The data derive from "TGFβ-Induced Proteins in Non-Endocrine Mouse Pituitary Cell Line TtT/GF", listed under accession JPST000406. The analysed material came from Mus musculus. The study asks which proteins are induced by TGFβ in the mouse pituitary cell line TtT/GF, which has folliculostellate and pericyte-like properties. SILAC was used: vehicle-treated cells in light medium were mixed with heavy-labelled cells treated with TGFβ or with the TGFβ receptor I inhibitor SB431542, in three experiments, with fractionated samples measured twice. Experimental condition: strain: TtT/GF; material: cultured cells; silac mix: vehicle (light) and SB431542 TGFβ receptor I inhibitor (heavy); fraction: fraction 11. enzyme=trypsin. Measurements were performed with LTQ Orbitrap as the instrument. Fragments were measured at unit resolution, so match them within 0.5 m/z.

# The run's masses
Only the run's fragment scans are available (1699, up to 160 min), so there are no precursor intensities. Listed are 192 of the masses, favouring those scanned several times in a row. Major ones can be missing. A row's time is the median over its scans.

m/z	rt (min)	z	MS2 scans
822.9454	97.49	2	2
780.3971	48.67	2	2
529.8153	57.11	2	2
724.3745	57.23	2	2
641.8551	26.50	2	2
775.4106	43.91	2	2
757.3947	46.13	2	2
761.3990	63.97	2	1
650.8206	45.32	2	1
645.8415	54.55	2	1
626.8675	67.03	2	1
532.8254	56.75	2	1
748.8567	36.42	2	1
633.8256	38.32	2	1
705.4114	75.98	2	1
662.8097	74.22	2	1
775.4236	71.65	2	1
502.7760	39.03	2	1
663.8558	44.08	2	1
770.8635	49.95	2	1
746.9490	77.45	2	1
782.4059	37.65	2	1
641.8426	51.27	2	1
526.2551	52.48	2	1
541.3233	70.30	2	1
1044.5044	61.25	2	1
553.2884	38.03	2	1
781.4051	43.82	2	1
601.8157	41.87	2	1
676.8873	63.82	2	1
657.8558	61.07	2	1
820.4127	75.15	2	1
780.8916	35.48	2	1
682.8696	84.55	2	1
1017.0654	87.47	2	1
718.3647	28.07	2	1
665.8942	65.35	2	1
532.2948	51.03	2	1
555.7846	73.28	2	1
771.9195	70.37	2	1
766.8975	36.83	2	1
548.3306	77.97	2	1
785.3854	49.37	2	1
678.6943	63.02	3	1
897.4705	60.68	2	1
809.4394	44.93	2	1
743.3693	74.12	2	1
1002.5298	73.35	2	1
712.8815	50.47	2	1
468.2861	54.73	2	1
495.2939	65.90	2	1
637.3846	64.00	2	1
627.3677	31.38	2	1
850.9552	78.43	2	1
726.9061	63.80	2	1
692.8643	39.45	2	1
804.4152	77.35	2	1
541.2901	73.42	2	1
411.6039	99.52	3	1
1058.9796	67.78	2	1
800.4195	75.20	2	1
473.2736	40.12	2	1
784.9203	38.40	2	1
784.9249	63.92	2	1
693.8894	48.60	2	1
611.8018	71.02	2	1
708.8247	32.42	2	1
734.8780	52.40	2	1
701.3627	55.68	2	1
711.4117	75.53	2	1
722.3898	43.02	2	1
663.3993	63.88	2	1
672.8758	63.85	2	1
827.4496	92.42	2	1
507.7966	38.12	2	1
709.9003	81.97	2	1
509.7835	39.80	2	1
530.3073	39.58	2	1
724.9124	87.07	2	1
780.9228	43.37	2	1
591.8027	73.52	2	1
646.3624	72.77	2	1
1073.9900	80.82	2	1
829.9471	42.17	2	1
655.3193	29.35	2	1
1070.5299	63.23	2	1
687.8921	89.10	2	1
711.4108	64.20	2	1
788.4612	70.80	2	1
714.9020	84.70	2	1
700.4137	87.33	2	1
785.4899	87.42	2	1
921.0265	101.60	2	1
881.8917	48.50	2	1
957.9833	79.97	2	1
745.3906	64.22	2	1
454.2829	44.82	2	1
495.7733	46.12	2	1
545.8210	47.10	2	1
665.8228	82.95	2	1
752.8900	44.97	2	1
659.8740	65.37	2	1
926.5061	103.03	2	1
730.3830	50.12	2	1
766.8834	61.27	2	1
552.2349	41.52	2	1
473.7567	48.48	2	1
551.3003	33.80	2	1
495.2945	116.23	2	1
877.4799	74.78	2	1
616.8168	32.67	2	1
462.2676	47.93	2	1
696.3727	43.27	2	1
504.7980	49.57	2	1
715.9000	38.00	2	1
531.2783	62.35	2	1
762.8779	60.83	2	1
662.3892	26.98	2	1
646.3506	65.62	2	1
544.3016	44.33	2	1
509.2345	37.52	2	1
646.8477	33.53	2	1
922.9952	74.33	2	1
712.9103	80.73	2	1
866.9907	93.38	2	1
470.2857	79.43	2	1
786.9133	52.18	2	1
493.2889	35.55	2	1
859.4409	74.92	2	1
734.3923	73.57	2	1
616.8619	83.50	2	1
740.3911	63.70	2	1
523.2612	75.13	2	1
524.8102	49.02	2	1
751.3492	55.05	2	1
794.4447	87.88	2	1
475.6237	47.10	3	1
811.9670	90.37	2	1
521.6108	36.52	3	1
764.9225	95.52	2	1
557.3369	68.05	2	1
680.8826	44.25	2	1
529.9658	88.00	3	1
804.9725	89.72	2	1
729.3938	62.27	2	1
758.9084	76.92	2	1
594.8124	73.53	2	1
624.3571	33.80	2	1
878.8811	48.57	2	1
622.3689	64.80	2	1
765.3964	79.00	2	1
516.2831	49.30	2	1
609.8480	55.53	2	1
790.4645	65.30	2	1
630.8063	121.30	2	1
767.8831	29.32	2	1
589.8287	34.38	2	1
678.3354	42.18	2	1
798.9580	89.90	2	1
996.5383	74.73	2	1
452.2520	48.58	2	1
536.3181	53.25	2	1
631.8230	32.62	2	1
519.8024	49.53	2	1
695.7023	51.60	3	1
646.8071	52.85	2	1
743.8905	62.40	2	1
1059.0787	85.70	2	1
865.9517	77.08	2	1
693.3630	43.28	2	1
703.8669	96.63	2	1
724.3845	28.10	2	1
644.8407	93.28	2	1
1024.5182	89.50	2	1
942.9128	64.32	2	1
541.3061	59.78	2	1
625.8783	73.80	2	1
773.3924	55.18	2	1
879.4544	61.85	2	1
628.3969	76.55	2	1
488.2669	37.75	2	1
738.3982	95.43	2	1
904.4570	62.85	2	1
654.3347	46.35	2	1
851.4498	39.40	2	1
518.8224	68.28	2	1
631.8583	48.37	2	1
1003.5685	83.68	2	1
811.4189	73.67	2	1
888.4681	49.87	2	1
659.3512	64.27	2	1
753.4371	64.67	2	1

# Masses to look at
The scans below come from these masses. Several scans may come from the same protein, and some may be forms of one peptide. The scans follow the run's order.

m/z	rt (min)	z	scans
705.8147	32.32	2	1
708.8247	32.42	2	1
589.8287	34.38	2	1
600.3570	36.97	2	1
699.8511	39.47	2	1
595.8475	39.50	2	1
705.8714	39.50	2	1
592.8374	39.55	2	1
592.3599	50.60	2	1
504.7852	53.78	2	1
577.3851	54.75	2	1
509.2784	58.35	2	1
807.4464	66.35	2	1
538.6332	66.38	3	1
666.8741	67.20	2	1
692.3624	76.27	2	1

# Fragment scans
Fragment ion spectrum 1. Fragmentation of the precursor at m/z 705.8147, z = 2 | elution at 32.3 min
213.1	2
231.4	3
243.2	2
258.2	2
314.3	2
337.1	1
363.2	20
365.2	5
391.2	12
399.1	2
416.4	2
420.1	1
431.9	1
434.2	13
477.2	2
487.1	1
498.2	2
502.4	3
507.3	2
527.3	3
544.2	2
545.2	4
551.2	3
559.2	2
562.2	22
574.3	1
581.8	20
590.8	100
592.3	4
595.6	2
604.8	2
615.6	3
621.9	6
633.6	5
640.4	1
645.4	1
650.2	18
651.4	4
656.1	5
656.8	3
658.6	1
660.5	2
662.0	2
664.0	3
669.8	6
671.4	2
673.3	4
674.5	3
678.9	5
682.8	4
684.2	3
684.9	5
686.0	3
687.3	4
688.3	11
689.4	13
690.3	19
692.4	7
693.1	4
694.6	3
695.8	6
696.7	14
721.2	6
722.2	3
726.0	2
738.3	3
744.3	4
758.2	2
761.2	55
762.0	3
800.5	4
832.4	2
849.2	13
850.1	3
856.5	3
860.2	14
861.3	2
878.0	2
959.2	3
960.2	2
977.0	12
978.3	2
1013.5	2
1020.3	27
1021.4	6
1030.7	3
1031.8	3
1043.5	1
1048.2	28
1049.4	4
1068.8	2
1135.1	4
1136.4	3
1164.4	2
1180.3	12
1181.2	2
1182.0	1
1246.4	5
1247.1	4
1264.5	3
Potential peptides: {"VMC(cam)C(cam)VAQQASEK": 0.99}
From: Tubulin-specific chaperone D (Tbcd, Q8BYA0)
Fragment assignments: 363.2 y3, 391.2 b3, 434.2 y4, 544.2 y5-H2O, 545.2 y5-NH3, 551.2 b4, 562.2 y5, 581.8 y10-H2O(2+), 590.8 y10(2+), 650.2 b5, 651.4 b5+i, 690.3 y6, 696.7 precursor-H2O(2+), 721.2 b6, 722.2 b6+i, 744.3 y7-NH3, 761.2 y7, 762.0 y7+i, 849.2 b7, 850.1 b7+i, 860.2 y8, 861.3 y8+i, 959.2 b8-H2O, 977.0 b8, 1020.3 y9, 1021.4 y9+i, 1048.2 b9, 1180.3 y10, 1181.2 y10+i, 1246.4 b11-H2O, 1264.5 b11

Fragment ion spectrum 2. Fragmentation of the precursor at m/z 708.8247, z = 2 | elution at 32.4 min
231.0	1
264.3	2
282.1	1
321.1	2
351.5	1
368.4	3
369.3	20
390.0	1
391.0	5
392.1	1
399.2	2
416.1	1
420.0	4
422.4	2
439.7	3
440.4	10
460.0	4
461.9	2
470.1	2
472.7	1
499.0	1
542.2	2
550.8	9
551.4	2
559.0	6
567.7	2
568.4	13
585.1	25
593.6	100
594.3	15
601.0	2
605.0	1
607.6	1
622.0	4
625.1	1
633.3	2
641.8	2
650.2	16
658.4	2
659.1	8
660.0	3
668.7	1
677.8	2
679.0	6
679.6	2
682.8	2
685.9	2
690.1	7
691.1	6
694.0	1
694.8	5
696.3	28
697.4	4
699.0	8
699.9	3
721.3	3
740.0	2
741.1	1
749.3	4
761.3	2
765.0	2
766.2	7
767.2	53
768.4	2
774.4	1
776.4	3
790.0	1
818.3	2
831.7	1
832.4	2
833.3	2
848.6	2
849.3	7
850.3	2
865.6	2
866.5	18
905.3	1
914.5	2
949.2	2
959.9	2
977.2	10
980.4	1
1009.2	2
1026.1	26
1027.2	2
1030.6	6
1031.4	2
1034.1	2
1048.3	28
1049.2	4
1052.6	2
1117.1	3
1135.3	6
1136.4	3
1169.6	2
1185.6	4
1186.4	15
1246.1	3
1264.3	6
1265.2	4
Compared with scan 1, this peptide measures about 6.02 Da heavier. Shared peaks include scan 1's b3, b5, b6, b8, b9 and b11. Moved by the same mass: that scan's y3 to 369.3, y4 to 440.4, y5 to 568.4, y6 to 696.3, y7 to 767.2.
Potential peptides: {"VMC(cam)C(cam)VAQQASEK(+6)": 0.99}
From: Tubulin-specific chaperone D (Tbcd, Q8BYA0)
Fragment assignments: 369.3 y3, 391.0 b3, 392.1 b3+i, 440.4 y4, 568.4 y5, 593.6 y10(2+), 622.0 a5, 650.2 b5, 696.3 y6, 697.4 y6+i, 721.3 b6, 749.3 y7-H2O, 767.2 y7, 768.4 y7+i, 866.5 y8, 977.2 b8, 1026.1 y9, 1027.2 y9+i, 1048.3 b9, 1049.2 b9+i, 1135.3 b10, 1136.4 b10+i, 1186.4 y10, 1264.3 b11, 1265.2 b11+i

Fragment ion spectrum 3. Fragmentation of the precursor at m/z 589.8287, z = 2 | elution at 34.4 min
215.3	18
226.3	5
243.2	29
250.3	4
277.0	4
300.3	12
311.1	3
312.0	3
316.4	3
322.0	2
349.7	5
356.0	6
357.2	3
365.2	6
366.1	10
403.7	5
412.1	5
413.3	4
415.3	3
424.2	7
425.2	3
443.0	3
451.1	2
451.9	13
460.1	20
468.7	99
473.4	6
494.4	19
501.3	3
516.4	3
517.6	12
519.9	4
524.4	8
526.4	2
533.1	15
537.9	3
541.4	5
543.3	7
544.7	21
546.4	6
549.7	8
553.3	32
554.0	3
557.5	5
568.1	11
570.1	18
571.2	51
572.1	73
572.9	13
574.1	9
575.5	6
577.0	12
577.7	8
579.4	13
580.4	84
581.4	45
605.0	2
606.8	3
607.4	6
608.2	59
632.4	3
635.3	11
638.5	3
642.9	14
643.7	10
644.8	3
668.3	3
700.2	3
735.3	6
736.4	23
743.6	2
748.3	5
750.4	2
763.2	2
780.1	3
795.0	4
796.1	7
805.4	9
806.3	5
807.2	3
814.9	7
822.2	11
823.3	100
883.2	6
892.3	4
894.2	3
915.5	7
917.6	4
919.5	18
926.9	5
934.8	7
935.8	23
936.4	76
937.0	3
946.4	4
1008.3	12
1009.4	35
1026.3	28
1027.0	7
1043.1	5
Potential peptides: {"LELSQNQNVK(+6)": 0.99}
From: Transferrin receptor protein 1 (Tfrc, Q62351)
Fragment assignments: 243.2 b2, 356.0 b3, 366.1 y3, 415.3 a4, 468.7 y8(2+), 494.4 y4, 553.3 b5-H2O, 571.2 b5, 580.4 precursor-H2O(2+), 608.2 y5, 668.3 b6-NH3, 736.4 y6, 805.4 y7-H2O, 823.3 y7, 919.5 y8-NH3, 936.4 y8, 1009.4 b9-NH3, 1026.3 b9

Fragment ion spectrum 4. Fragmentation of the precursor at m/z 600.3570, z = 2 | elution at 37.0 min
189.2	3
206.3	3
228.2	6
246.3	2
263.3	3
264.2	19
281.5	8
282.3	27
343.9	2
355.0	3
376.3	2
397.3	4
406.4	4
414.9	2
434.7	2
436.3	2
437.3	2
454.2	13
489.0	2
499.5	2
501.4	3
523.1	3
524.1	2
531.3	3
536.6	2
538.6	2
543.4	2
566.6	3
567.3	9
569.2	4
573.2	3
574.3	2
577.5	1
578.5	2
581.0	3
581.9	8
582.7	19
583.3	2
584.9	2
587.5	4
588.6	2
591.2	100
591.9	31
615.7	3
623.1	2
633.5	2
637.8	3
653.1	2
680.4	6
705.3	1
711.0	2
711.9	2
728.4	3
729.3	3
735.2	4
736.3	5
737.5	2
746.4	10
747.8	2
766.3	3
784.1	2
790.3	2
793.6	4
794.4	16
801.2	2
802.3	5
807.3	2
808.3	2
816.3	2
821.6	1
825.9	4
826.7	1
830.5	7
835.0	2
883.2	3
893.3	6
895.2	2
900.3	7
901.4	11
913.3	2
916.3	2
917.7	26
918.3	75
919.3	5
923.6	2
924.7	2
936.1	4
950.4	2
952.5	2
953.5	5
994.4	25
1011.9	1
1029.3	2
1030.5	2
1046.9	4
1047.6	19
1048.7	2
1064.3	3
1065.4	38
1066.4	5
Potential peptides: {"K(+6)ATVNLLGDEK(+6)": 0.99}
From: Receptor expression-enhancing protein (Reep5, G3X8R0)
Fragment assignments: 264.2 y2-H2O, 282.3 y2, 397.3 y3, 454.2 y4, 567.3 y5, 591.2 precursor-H2O(2+), 680.4 y6, 728.4 b7-H2O, 746.4 b7, 794.4 y7, 901.4 b9-NH3, 918.3 b9, 919.3 b9+i, 994.4 y9, 1030.5 b10-NH3, 1047.6 b10, 1048.7 b10+i, 1065.4 y10, 1066.4 y10+i

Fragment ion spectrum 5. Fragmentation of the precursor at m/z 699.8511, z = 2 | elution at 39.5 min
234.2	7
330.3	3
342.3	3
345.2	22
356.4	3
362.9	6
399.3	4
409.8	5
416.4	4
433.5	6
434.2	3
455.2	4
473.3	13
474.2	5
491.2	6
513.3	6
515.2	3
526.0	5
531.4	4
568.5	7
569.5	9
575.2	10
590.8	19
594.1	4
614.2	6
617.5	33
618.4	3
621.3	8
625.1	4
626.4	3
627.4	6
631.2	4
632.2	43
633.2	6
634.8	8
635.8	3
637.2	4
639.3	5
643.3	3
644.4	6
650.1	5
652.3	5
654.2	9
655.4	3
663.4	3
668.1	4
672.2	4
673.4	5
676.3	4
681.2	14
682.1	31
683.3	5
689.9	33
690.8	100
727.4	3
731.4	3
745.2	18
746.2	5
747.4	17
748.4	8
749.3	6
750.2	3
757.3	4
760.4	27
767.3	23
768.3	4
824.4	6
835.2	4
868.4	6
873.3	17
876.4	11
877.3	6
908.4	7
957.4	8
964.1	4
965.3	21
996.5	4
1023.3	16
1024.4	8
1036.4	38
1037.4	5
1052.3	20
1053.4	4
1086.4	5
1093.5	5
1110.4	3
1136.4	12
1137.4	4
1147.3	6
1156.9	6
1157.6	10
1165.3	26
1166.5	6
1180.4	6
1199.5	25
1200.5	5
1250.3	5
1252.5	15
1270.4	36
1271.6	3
Potential peptides: {"KAFSGYLGPDESK": 0.99}
From: S-formylglutathione hydrolase (Esd, Q9R0P3)
Fragment assignments: 434.2 b4, 473.3 b5-H2O, 491.2 b5, 575.2 y5, 614.2 y6-H2O, 632.2 y6, 633.2 y6+i, 637.2 b6-NH3, 654.2 b6, 655.4 b6+i, 690.8 precursor-H2O(2+), 745.2 y7, 746.2 y7+i, 767.3 b7, 768.3 b7+i, 824.4 b8, 908.4 y8, 965.3 y9, 1036.4 b10, 1037.4 b10+i, 1052.3 y10, 1053.4 y10+i, 1199.5 y11, 1200.5 y11+i, 1252.5 b12, 1270.4 y12

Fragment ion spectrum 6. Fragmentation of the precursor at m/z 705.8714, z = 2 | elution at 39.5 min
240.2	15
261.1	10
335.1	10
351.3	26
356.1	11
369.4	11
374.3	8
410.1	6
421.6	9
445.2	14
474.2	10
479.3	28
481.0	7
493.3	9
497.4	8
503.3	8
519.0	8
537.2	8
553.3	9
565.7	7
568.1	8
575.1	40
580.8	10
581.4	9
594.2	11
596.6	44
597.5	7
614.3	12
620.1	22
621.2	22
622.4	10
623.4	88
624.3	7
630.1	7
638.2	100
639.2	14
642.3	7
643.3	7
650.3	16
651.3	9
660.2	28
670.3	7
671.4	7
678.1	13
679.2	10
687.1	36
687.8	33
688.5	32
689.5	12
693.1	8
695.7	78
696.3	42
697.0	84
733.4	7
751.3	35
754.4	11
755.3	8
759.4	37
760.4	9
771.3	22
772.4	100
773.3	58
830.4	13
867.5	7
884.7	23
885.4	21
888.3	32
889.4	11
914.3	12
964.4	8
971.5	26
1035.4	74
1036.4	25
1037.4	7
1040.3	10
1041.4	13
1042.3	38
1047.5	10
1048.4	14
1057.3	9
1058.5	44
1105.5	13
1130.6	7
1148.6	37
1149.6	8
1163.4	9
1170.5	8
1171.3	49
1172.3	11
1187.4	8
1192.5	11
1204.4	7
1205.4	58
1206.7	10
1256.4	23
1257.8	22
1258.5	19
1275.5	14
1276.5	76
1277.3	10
Potential peptides: {"K(+6)AFSGYLGPDESK(+6)": 0.99}
From: S-formylglutathione hydrolase (Esd, Q9R0P3)
Fragment assignments: 240.2 y2, 335.1 b3-H2O, 638.2 y6, 639.2 y6+i, 642.3 b6-H2O, 643.3 b6-NH3, 660.2 b6, 697.0 precursor-H2O(2+), 733.4 y7-H2O, 751.3 y7, 830.4 b8, 914.3 y8, 971.5 y9, 1042.3 b10, 1058.5 y10, 1171.3 b11, 1172.3 b11+i, 1187.4 y11-H2O, 1205.4 y11, 1258.5 b12, 1276.5 y12, 1277.3 y12+i

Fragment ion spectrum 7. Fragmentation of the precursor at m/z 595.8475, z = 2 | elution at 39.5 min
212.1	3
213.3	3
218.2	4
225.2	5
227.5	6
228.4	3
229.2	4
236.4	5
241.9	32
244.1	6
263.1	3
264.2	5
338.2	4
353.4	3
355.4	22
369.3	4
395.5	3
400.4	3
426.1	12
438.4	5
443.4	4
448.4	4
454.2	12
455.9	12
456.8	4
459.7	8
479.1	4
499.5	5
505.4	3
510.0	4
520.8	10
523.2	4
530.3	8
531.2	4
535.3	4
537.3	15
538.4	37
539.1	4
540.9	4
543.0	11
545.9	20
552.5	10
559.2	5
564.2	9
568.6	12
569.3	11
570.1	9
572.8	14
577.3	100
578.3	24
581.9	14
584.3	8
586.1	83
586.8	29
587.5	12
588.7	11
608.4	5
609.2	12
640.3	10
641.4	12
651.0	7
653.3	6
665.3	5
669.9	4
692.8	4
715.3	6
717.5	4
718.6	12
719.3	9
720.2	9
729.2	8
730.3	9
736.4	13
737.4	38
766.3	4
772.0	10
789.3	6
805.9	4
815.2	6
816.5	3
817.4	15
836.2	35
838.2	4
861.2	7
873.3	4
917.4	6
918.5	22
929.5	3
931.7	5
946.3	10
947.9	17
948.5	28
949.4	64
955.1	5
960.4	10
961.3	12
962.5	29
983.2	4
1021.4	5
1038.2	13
Potential peptides: {"LQLVQAGQAEK(+6)": 0.99}
From: Phenylalanine--tRNA ligase alpha subunit (Farsa, Q8C0C7)
Fragment assignments: 241.9 b2, 338.2 b3-NH3, 355.4 b3, 426.1 a4, 454.2 b4, 538.4 y5, 564.2 b5-H2O, 586.8 precursor-H2O(2+), 609.2 y6, 653.3 b6, 719.3 y7-H2O, 720.2 y7-NH3, 737.4 y7, 836.2 y8, 949.4 y9, 1021.4 b10-NH3

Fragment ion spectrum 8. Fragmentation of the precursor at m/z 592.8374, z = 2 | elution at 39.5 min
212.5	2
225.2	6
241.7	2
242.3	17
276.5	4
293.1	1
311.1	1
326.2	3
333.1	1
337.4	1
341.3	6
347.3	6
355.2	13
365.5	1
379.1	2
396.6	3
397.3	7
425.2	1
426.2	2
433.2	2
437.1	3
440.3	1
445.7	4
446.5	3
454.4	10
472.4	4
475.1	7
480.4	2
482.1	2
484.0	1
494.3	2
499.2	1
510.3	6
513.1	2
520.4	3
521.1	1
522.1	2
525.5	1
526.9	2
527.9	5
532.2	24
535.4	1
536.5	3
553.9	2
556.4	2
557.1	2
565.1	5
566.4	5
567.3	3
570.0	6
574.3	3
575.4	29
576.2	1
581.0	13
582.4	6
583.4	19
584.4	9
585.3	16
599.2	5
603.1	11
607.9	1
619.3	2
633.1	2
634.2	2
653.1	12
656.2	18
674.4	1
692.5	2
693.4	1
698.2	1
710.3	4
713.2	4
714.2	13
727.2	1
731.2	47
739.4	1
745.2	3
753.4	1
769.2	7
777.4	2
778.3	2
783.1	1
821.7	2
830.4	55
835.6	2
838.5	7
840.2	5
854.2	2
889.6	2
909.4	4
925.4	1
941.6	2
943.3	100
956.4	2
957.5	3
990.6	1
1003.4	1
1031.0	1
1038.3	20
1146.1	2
Relative to scan 7, this peptide measures about 6.02 Da lighter. Shared peaks include scan 7's b2, b3, b4 and b6. Shifted by that mass: that scan's y5 to 532.2, y6 to 603.1, y7 to 731.2, y8 to 830.4, y9 to 943.3.
Potential peptides: {"LQLVQAGQAEK": 0.99}
From: Phenylalanine--tRNA ligase alpha subunit (Farsa, Q8C0C7)
Fragment assignments: 225.2 b2-NH3, 242.3 b2, 347.3 y3, 355.2 b3, 426.2 a4, 454.4 b4, 475.1 y4, 532.2 y5, 565.1 b5-NH3, 582.4 b5, 585.3 y6-H2O, 603.1 y6, 653.1 b6, 710.3 b7, 713.2 y7-H2O, 714.2 y7-NH3, 731.2 y7, 830.4 y8, 838.5 b8, 909.4 b9, 943.3 y9, 1038.3 b10

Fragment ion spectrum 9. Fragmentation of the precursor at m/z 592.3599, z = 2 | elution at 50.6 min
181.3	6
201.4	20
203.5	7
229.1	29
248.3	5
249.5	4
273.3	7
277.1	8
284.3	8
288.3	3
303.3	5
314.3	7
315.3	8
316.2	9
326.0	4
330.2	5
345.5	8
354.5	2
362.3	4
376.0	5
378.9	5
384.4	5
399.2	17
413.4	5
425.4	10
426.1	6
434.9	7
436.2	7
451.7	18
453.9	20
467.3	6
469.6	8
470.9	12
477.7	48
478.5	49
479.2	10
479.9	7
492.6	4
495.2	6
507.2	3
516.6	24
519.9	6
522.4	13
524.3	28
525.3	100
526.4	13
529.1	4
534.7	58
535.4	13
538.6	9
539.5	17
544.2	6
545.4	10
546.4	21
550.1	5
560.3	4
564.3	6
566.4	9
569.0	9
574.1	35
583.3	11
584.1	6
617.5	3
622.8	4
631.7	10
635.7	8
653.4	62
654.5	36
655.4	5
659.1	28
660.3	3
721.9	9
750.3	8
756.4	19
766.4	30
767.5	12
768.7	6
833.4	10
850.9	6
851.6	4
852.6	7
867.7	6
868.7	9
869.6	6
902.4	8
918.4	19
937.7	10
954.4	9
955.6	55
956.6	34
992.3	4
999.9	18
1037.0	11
Potential peptides: {"DISTLEPLK(+6)R(+6)": 0.99}
From: Acidic leucine-rich nuclear phosphoprotein 32 family member B (Anp32b, Q9EST5)
Fragment assignments: 229.1 b2, 315.3 y2, 316.2 b3, 384.4 y6(2+), 399.2 b4-H2O, 478.5 y8(2+), 525.3 y4, 526.4 y4+i, 534.7 y9(2+), 583.3 precursor-H2O(2+), 654.5 y5, 655.4 y5+i, 756.4 b7, 767.5 y6, 768.7 y6+i, 868.7 y7, 955.6 y8, 956.6 y8+i

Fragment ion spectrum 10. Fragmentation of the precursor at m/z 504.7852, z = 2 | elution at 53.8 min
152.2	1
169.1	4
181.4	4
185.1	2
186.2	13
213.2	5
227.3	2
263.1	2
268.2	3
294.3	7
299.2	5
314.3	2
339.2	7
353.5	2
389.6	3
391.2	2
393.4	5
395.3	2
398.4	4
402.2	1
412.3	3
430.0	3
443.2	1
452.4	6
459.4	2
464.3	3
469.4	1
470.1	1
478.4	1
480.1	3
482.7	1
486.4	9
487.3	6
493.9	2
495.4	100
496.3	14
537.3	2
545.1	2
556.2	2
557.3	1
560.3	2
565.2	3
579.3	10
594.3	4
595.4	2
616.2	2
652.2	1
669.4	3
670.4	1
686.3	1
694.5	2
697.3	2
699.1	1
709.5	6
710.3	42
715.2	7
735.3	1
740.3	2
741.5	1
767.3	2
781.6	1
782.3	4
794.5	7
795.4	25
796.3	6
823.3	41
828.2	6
Potential peptides: {"GQIMDAVIR(+6)": 0.99}
From: Catechol O-methyltransferase (Comt, O88587)
Fragment assignments: 169.1 b2-NH3, 186.2 b2, 294.3 y2, 299.2 b3, 393.4 y3, 464.3 y4, 495.4 precursor-H2O(2+), 545.1 b5, 579.3 y5, 616.2 b6, 710.3 y6, 823.3 y7

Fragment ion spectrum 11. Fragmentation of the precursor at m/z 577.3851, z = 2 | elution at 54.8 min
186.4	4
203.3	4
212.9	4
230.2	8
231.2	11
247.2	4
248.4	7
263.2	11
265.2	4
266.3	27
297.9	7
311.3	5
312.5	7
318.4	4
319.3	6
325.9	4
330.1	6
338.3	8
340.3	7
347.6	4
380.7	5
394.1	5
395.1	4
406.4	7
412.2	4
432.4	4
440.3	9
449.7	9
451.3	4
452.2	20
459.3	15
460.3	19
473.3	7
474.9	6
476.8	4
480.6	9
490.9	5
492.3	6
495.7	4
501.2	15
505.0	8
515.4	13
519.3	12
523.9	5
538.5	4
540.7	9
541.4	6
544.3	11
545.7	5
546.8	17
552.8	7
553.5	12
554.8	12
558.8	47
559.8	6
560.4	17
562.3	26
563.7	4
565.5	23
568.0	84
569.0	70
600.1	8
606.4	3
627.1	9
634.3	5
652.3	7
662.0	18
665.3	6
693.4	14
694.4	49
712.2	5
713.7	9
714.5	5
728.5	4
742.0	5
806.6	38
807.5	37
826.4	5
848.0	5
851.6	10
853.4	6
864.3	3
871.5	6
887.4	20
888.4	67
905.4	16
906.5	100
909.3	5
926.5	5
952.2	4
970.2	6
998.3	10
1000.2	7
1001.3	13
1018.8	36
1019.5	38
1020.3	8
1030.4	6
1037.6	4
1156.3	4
Potential peptides: {"K(+6)LVILEGELK(+6)": 0.99}
From: Tropomyosin alpha-4 chain (Tpm4, Q6IRU2)
Fragment assignments: 230.2 b2-H2O, 231.2 b2-NH3, 266.3 y2, 319.3 a3, 330.1 b3-NH3, 432.4 a4, 452.2 y4, 460.3 b4, 501.2 b9(2+) or y9-H2O(2+), 568.0 precursor-H2O(2+), 694.4 y6, 871.5 b8-NH3, 888.4 b8, 906.5 y8, 1019.5 y9, 1020.3 y9+i

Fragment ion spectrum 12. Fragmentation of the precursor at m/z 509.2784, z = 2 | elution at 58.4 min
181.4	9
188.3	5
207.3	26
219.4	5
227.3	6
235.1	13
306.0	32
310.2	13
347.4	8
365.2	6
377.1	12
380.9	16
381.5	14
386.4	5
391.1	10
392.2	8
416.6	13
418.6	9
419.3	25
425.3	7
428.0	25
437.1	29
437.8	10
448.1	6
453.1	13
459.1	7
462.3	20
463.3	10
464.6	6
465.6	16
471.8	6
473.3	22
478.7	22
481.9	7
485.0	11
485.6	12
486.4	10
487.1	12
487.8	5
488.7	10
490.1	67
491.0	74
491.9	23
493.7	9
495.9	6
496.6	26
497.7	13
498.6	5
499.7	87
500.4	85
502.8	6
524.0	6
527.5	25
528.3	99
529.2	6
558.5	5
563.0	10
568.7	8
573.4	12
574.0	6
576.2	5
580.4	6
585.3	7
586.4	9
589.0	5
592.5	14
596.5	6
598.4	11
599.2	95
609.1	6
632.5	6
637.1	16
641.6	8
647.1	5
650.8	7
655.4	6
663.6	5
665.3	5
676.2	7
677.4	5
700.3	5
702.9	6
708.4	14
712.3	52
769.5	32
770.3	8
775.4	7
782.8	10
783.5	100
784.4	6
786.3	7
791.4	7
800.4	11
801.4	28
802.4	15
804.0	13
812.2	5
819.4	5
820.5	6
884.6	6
Potential peptides: {"AYALAFAER(+6)": 0.99}
From: Peroxisomal multifunctional enzyme type 2 (Hsd17b4, P51660)
Fragment assignments: 235.1 b2, 306.0 b3, 310.2 y2, 419.3 b4, 490.1 b5, 500.4 precursor-H2O(2+), 528.3 y4, 529.2 y4+i, 599.2 y5, 637.1 b6, 708.4 b7, 712.3 y6, 783.5 y7, 784.4 y7+i, 819.4 b8-H2O

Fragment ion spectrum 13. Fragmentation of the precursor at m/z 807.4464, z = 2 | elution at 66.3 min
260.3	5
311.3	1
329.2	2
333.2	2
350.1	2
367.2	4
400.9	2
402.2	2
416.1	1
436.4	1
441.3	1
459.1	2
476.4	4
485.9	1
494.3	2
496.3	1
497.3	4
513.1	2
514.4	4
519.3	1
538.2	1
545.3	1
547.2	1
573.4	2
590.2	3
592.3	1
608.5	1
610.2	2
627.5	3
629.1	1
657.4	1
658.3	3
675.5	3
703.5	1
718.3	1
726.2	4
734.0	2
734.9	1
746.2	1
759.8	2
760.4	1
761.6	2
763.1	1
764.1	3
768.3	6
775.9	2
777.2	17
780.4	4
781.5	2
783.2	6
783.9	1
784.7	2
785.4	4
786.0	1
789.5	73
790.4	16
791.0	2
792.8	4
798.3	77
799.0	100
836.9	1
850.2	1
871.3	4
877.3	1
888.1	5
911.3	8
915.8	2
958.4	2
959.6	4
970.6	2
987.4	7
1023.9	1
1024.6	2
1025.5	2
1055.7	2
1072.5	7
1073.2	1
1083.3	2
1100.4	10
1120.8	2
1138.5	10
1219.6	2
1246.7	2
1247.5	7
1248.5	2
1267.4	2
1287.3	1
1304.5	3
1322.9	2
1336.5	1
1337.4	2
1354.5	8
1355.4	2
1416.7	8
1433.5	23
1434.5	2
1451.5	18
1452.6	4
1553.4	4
Potential peptides: {"R(+6)PSENLGQVLFGER(+6)": 0.99}
From: Transmembrane 9 superfamily member 2 (Tm9sf2, P58021)
Fragment assignments: 329.2 b3-H2O, 350.1 y3-NH3, 367.2 y3, 590.2 b5, 798.3 precursor-H2O(2+), 871.3 b8-NH3, 888.1 b8, 911.3 y8, 987.4 b9, 1072.5 a10, 1100.4 b10, 1138.5 y10, 1219.6 a11, 1247.5 b11, 1248.5 b11+i, 1267.4 y11, 1304.5 b12, 1354.5 y12, 1355.4 y12+i, 1416.7 b13-NH3, 1433.5 b13, 1451.5 y13, 1452.6 y13+i

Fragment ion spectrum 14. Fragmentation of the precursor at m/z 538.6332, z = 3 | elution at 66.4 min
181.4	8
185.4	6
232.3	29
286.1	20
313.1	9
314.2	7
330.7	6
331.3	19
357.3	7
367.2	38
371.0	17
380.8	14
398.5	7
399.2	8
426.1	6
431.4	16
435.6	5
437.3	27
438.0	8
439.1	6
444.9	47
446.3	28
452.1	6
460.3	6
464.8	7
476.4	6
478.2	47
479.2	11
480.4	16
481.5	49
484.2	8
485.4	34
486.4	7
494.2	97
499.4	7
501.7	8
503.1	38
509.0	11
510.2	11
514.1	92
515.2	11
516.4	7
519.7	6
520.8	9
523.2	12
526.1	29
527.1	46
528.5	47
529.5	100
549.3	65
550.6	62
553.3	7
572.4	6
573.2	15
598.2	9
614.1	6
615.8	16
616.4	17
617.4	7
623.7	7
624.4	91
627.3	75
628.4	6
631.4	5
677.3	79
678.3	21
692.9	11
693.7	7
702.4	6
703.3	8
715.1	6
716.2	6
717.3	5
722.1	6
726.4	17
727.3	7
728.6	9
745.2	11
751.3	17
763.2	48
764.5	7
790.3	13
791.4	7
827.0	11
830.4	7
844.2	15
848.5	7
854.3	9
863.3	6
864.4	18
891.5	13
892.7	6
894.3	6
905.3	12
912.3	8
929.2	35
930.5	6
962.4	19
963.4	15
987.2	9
Potential peptides: {"R(+6)PSENLGQVLFGER(+6)": 0.99}
From: Transmembrane 9 superfamily member 2 (Tm9sf2, P58021)
Fragment assignments: 367.2 y3, 380.8 b7(2+), 444.9 b8(2+), 485.4 b9-H2O(2+), 494.2 b9(2+), 514.1 y4, 515.2 y4+i, 550.6 b10(2+), 573.2 b5-NH3, 624.4 b11(2+), 627.3 y5, 628.4 y5+i, 703.3 b6, 726.4 y6 or y13(2+), 854.3 y7

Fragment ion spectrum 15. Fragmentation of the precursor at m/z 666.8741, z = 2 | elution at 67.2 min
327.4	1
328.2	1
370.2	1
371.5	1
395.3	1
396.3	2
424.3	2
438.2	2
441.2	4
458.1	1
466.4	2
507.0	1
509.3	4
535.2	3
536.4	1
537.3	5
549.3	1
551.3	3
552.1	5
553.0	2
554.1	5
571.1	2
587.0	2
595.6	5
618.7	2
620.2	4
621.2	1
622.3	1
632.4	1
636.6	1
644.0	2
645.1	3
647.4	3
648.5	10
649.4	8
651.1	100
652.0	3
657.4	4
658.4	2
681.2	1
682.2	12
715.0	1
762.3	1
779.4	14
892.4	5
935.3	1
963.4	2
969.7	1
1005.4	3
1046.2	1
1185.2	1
Potential peptides: {"AALNALQPPEFR(+6)": 0.99}
From: Vacuolar ATPase assembly integral membrane protein Vma21 (Vma21, Q78T54)
Fragment assignments: 424.3 b5-NH3, 441.2 b5, 595.6 y10(2+), 651.1 y5, 652.0 y5+i, 682.2 b7, 779.4 y6 or b8, 892.4 y7, 1005.4 b10

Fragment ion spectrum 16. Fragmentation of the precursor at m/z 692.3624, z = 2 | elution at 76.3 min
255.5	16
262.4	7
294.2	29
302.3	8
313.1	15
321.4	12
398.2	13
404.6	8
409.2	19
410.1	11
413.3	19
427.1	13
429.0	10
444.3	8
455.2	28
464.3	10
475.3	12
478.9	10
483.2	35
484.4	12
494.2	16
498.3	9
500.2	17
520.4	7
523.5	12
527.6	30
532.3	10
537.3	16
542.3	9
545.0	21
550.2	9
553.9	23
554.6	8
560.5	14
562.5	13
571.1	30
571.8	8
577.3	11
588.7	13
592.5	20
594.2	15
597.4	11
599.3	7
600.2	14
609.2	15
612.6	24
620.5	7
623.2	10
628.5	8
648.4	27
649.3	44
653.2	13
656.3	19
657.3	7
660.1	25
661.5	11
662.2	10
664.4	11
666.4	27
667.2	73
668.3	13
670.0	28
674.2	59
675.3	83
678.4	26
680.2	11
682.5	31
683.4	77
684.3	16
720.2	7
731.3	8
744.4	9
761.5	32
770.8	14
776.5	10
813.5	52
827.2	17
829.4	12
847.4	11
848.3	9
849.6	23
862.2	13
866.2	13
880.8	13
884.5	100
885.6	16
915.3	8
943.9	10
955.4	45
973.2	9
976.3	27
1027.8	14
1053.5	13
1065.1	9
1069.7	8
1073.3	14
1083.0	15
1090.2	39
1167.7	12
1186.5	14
Potential peptides: {"AGNWAAIYQDIR(+6)": 0.99}
From: Tyrosine-protein phosphatase non-receptor type 1 (Ptpn1, P35821)
Fragment assignments: 294.2 y2, 409.2 y3, 429.0 b4, 483.2 b5-NH3, 500.2 b5, 520.4 y4-NH3, 537.3 y4, 571.1 b6, 628.5 y10(2+), 666.4 b7-H2O, 683.4 precursor-H2O(2+), 813.5 y6, 829.4 b8-H2O, 847.4 b8, 884.5 y7, 885.6 y7+i, 955.4 y8, 1090.2 b10, 1186.5 b11-NH3

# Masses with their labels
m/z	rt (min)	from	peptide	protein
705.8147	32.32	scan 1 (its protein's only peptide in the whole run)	VMC(cam)C(cam)VAQQASEK	Tbcd (rests on one peptide)
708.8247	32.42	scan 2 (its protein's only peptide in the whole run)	VMC(cam)C(cam)VAQQASEK(+6)	Tbcd (rests on one peptide)
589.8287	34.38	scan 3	LELSQNQNVK(+6)	Tfrc
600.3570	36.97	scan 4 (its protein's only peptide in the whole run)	K(+6)ATVNLLGDEK(+6)	Reep5 (rests on one peptide)
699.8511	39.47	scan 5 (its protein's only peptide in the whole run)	KAFSGYLGPDESK	Esd (rests on one peptide)
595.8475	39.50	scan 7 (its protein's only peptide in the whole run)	LQLVQAGQAEK(+6)	Farsa (rests on one peptide)
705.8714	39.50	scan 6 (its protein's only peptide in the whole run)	K(+6)AFSGYLGPDESK(+6)	Esd (rests on one peptide)
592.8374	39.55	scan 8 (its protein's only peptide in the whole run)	LQLVQAGQAEK	Farsa (rests on one peptide)
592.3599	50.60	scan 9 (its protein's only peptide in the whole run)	DISTLEPLK(+6)R(+6)	Anp32b (rests on one peptide)
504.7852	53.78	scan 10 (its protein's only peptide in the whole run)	GQIMDAVIR(+6)	Comt (rests on one peptide)
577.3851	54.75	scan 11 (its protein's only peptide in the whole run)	K(+6)LVILEGELK(+6)	Tpm4 (rests on one peptide)
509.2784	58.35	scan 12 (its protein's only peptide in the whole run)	AYALAFAER(+6)	Hsd17b4 (rests on one peptide)
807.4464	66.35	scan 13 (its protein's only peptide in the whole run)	R(+6)PSENLGQVLFGER(+6)	Tm9sf2 (rests on one peptide)
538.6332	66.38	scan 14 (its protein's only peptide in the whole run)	R(+6)PSENLGQVLFGER(+6)	Tm9sf2 (rests on one peptide)
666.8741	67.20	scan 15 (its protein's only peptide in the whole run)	AALNALQPPEFR(+6)	Vma21 (rests on one peptide)
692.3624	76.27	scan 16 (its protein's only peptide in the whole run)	AGNWAAIYQDIR(+6)	Ptpn1 (rests on one peptide)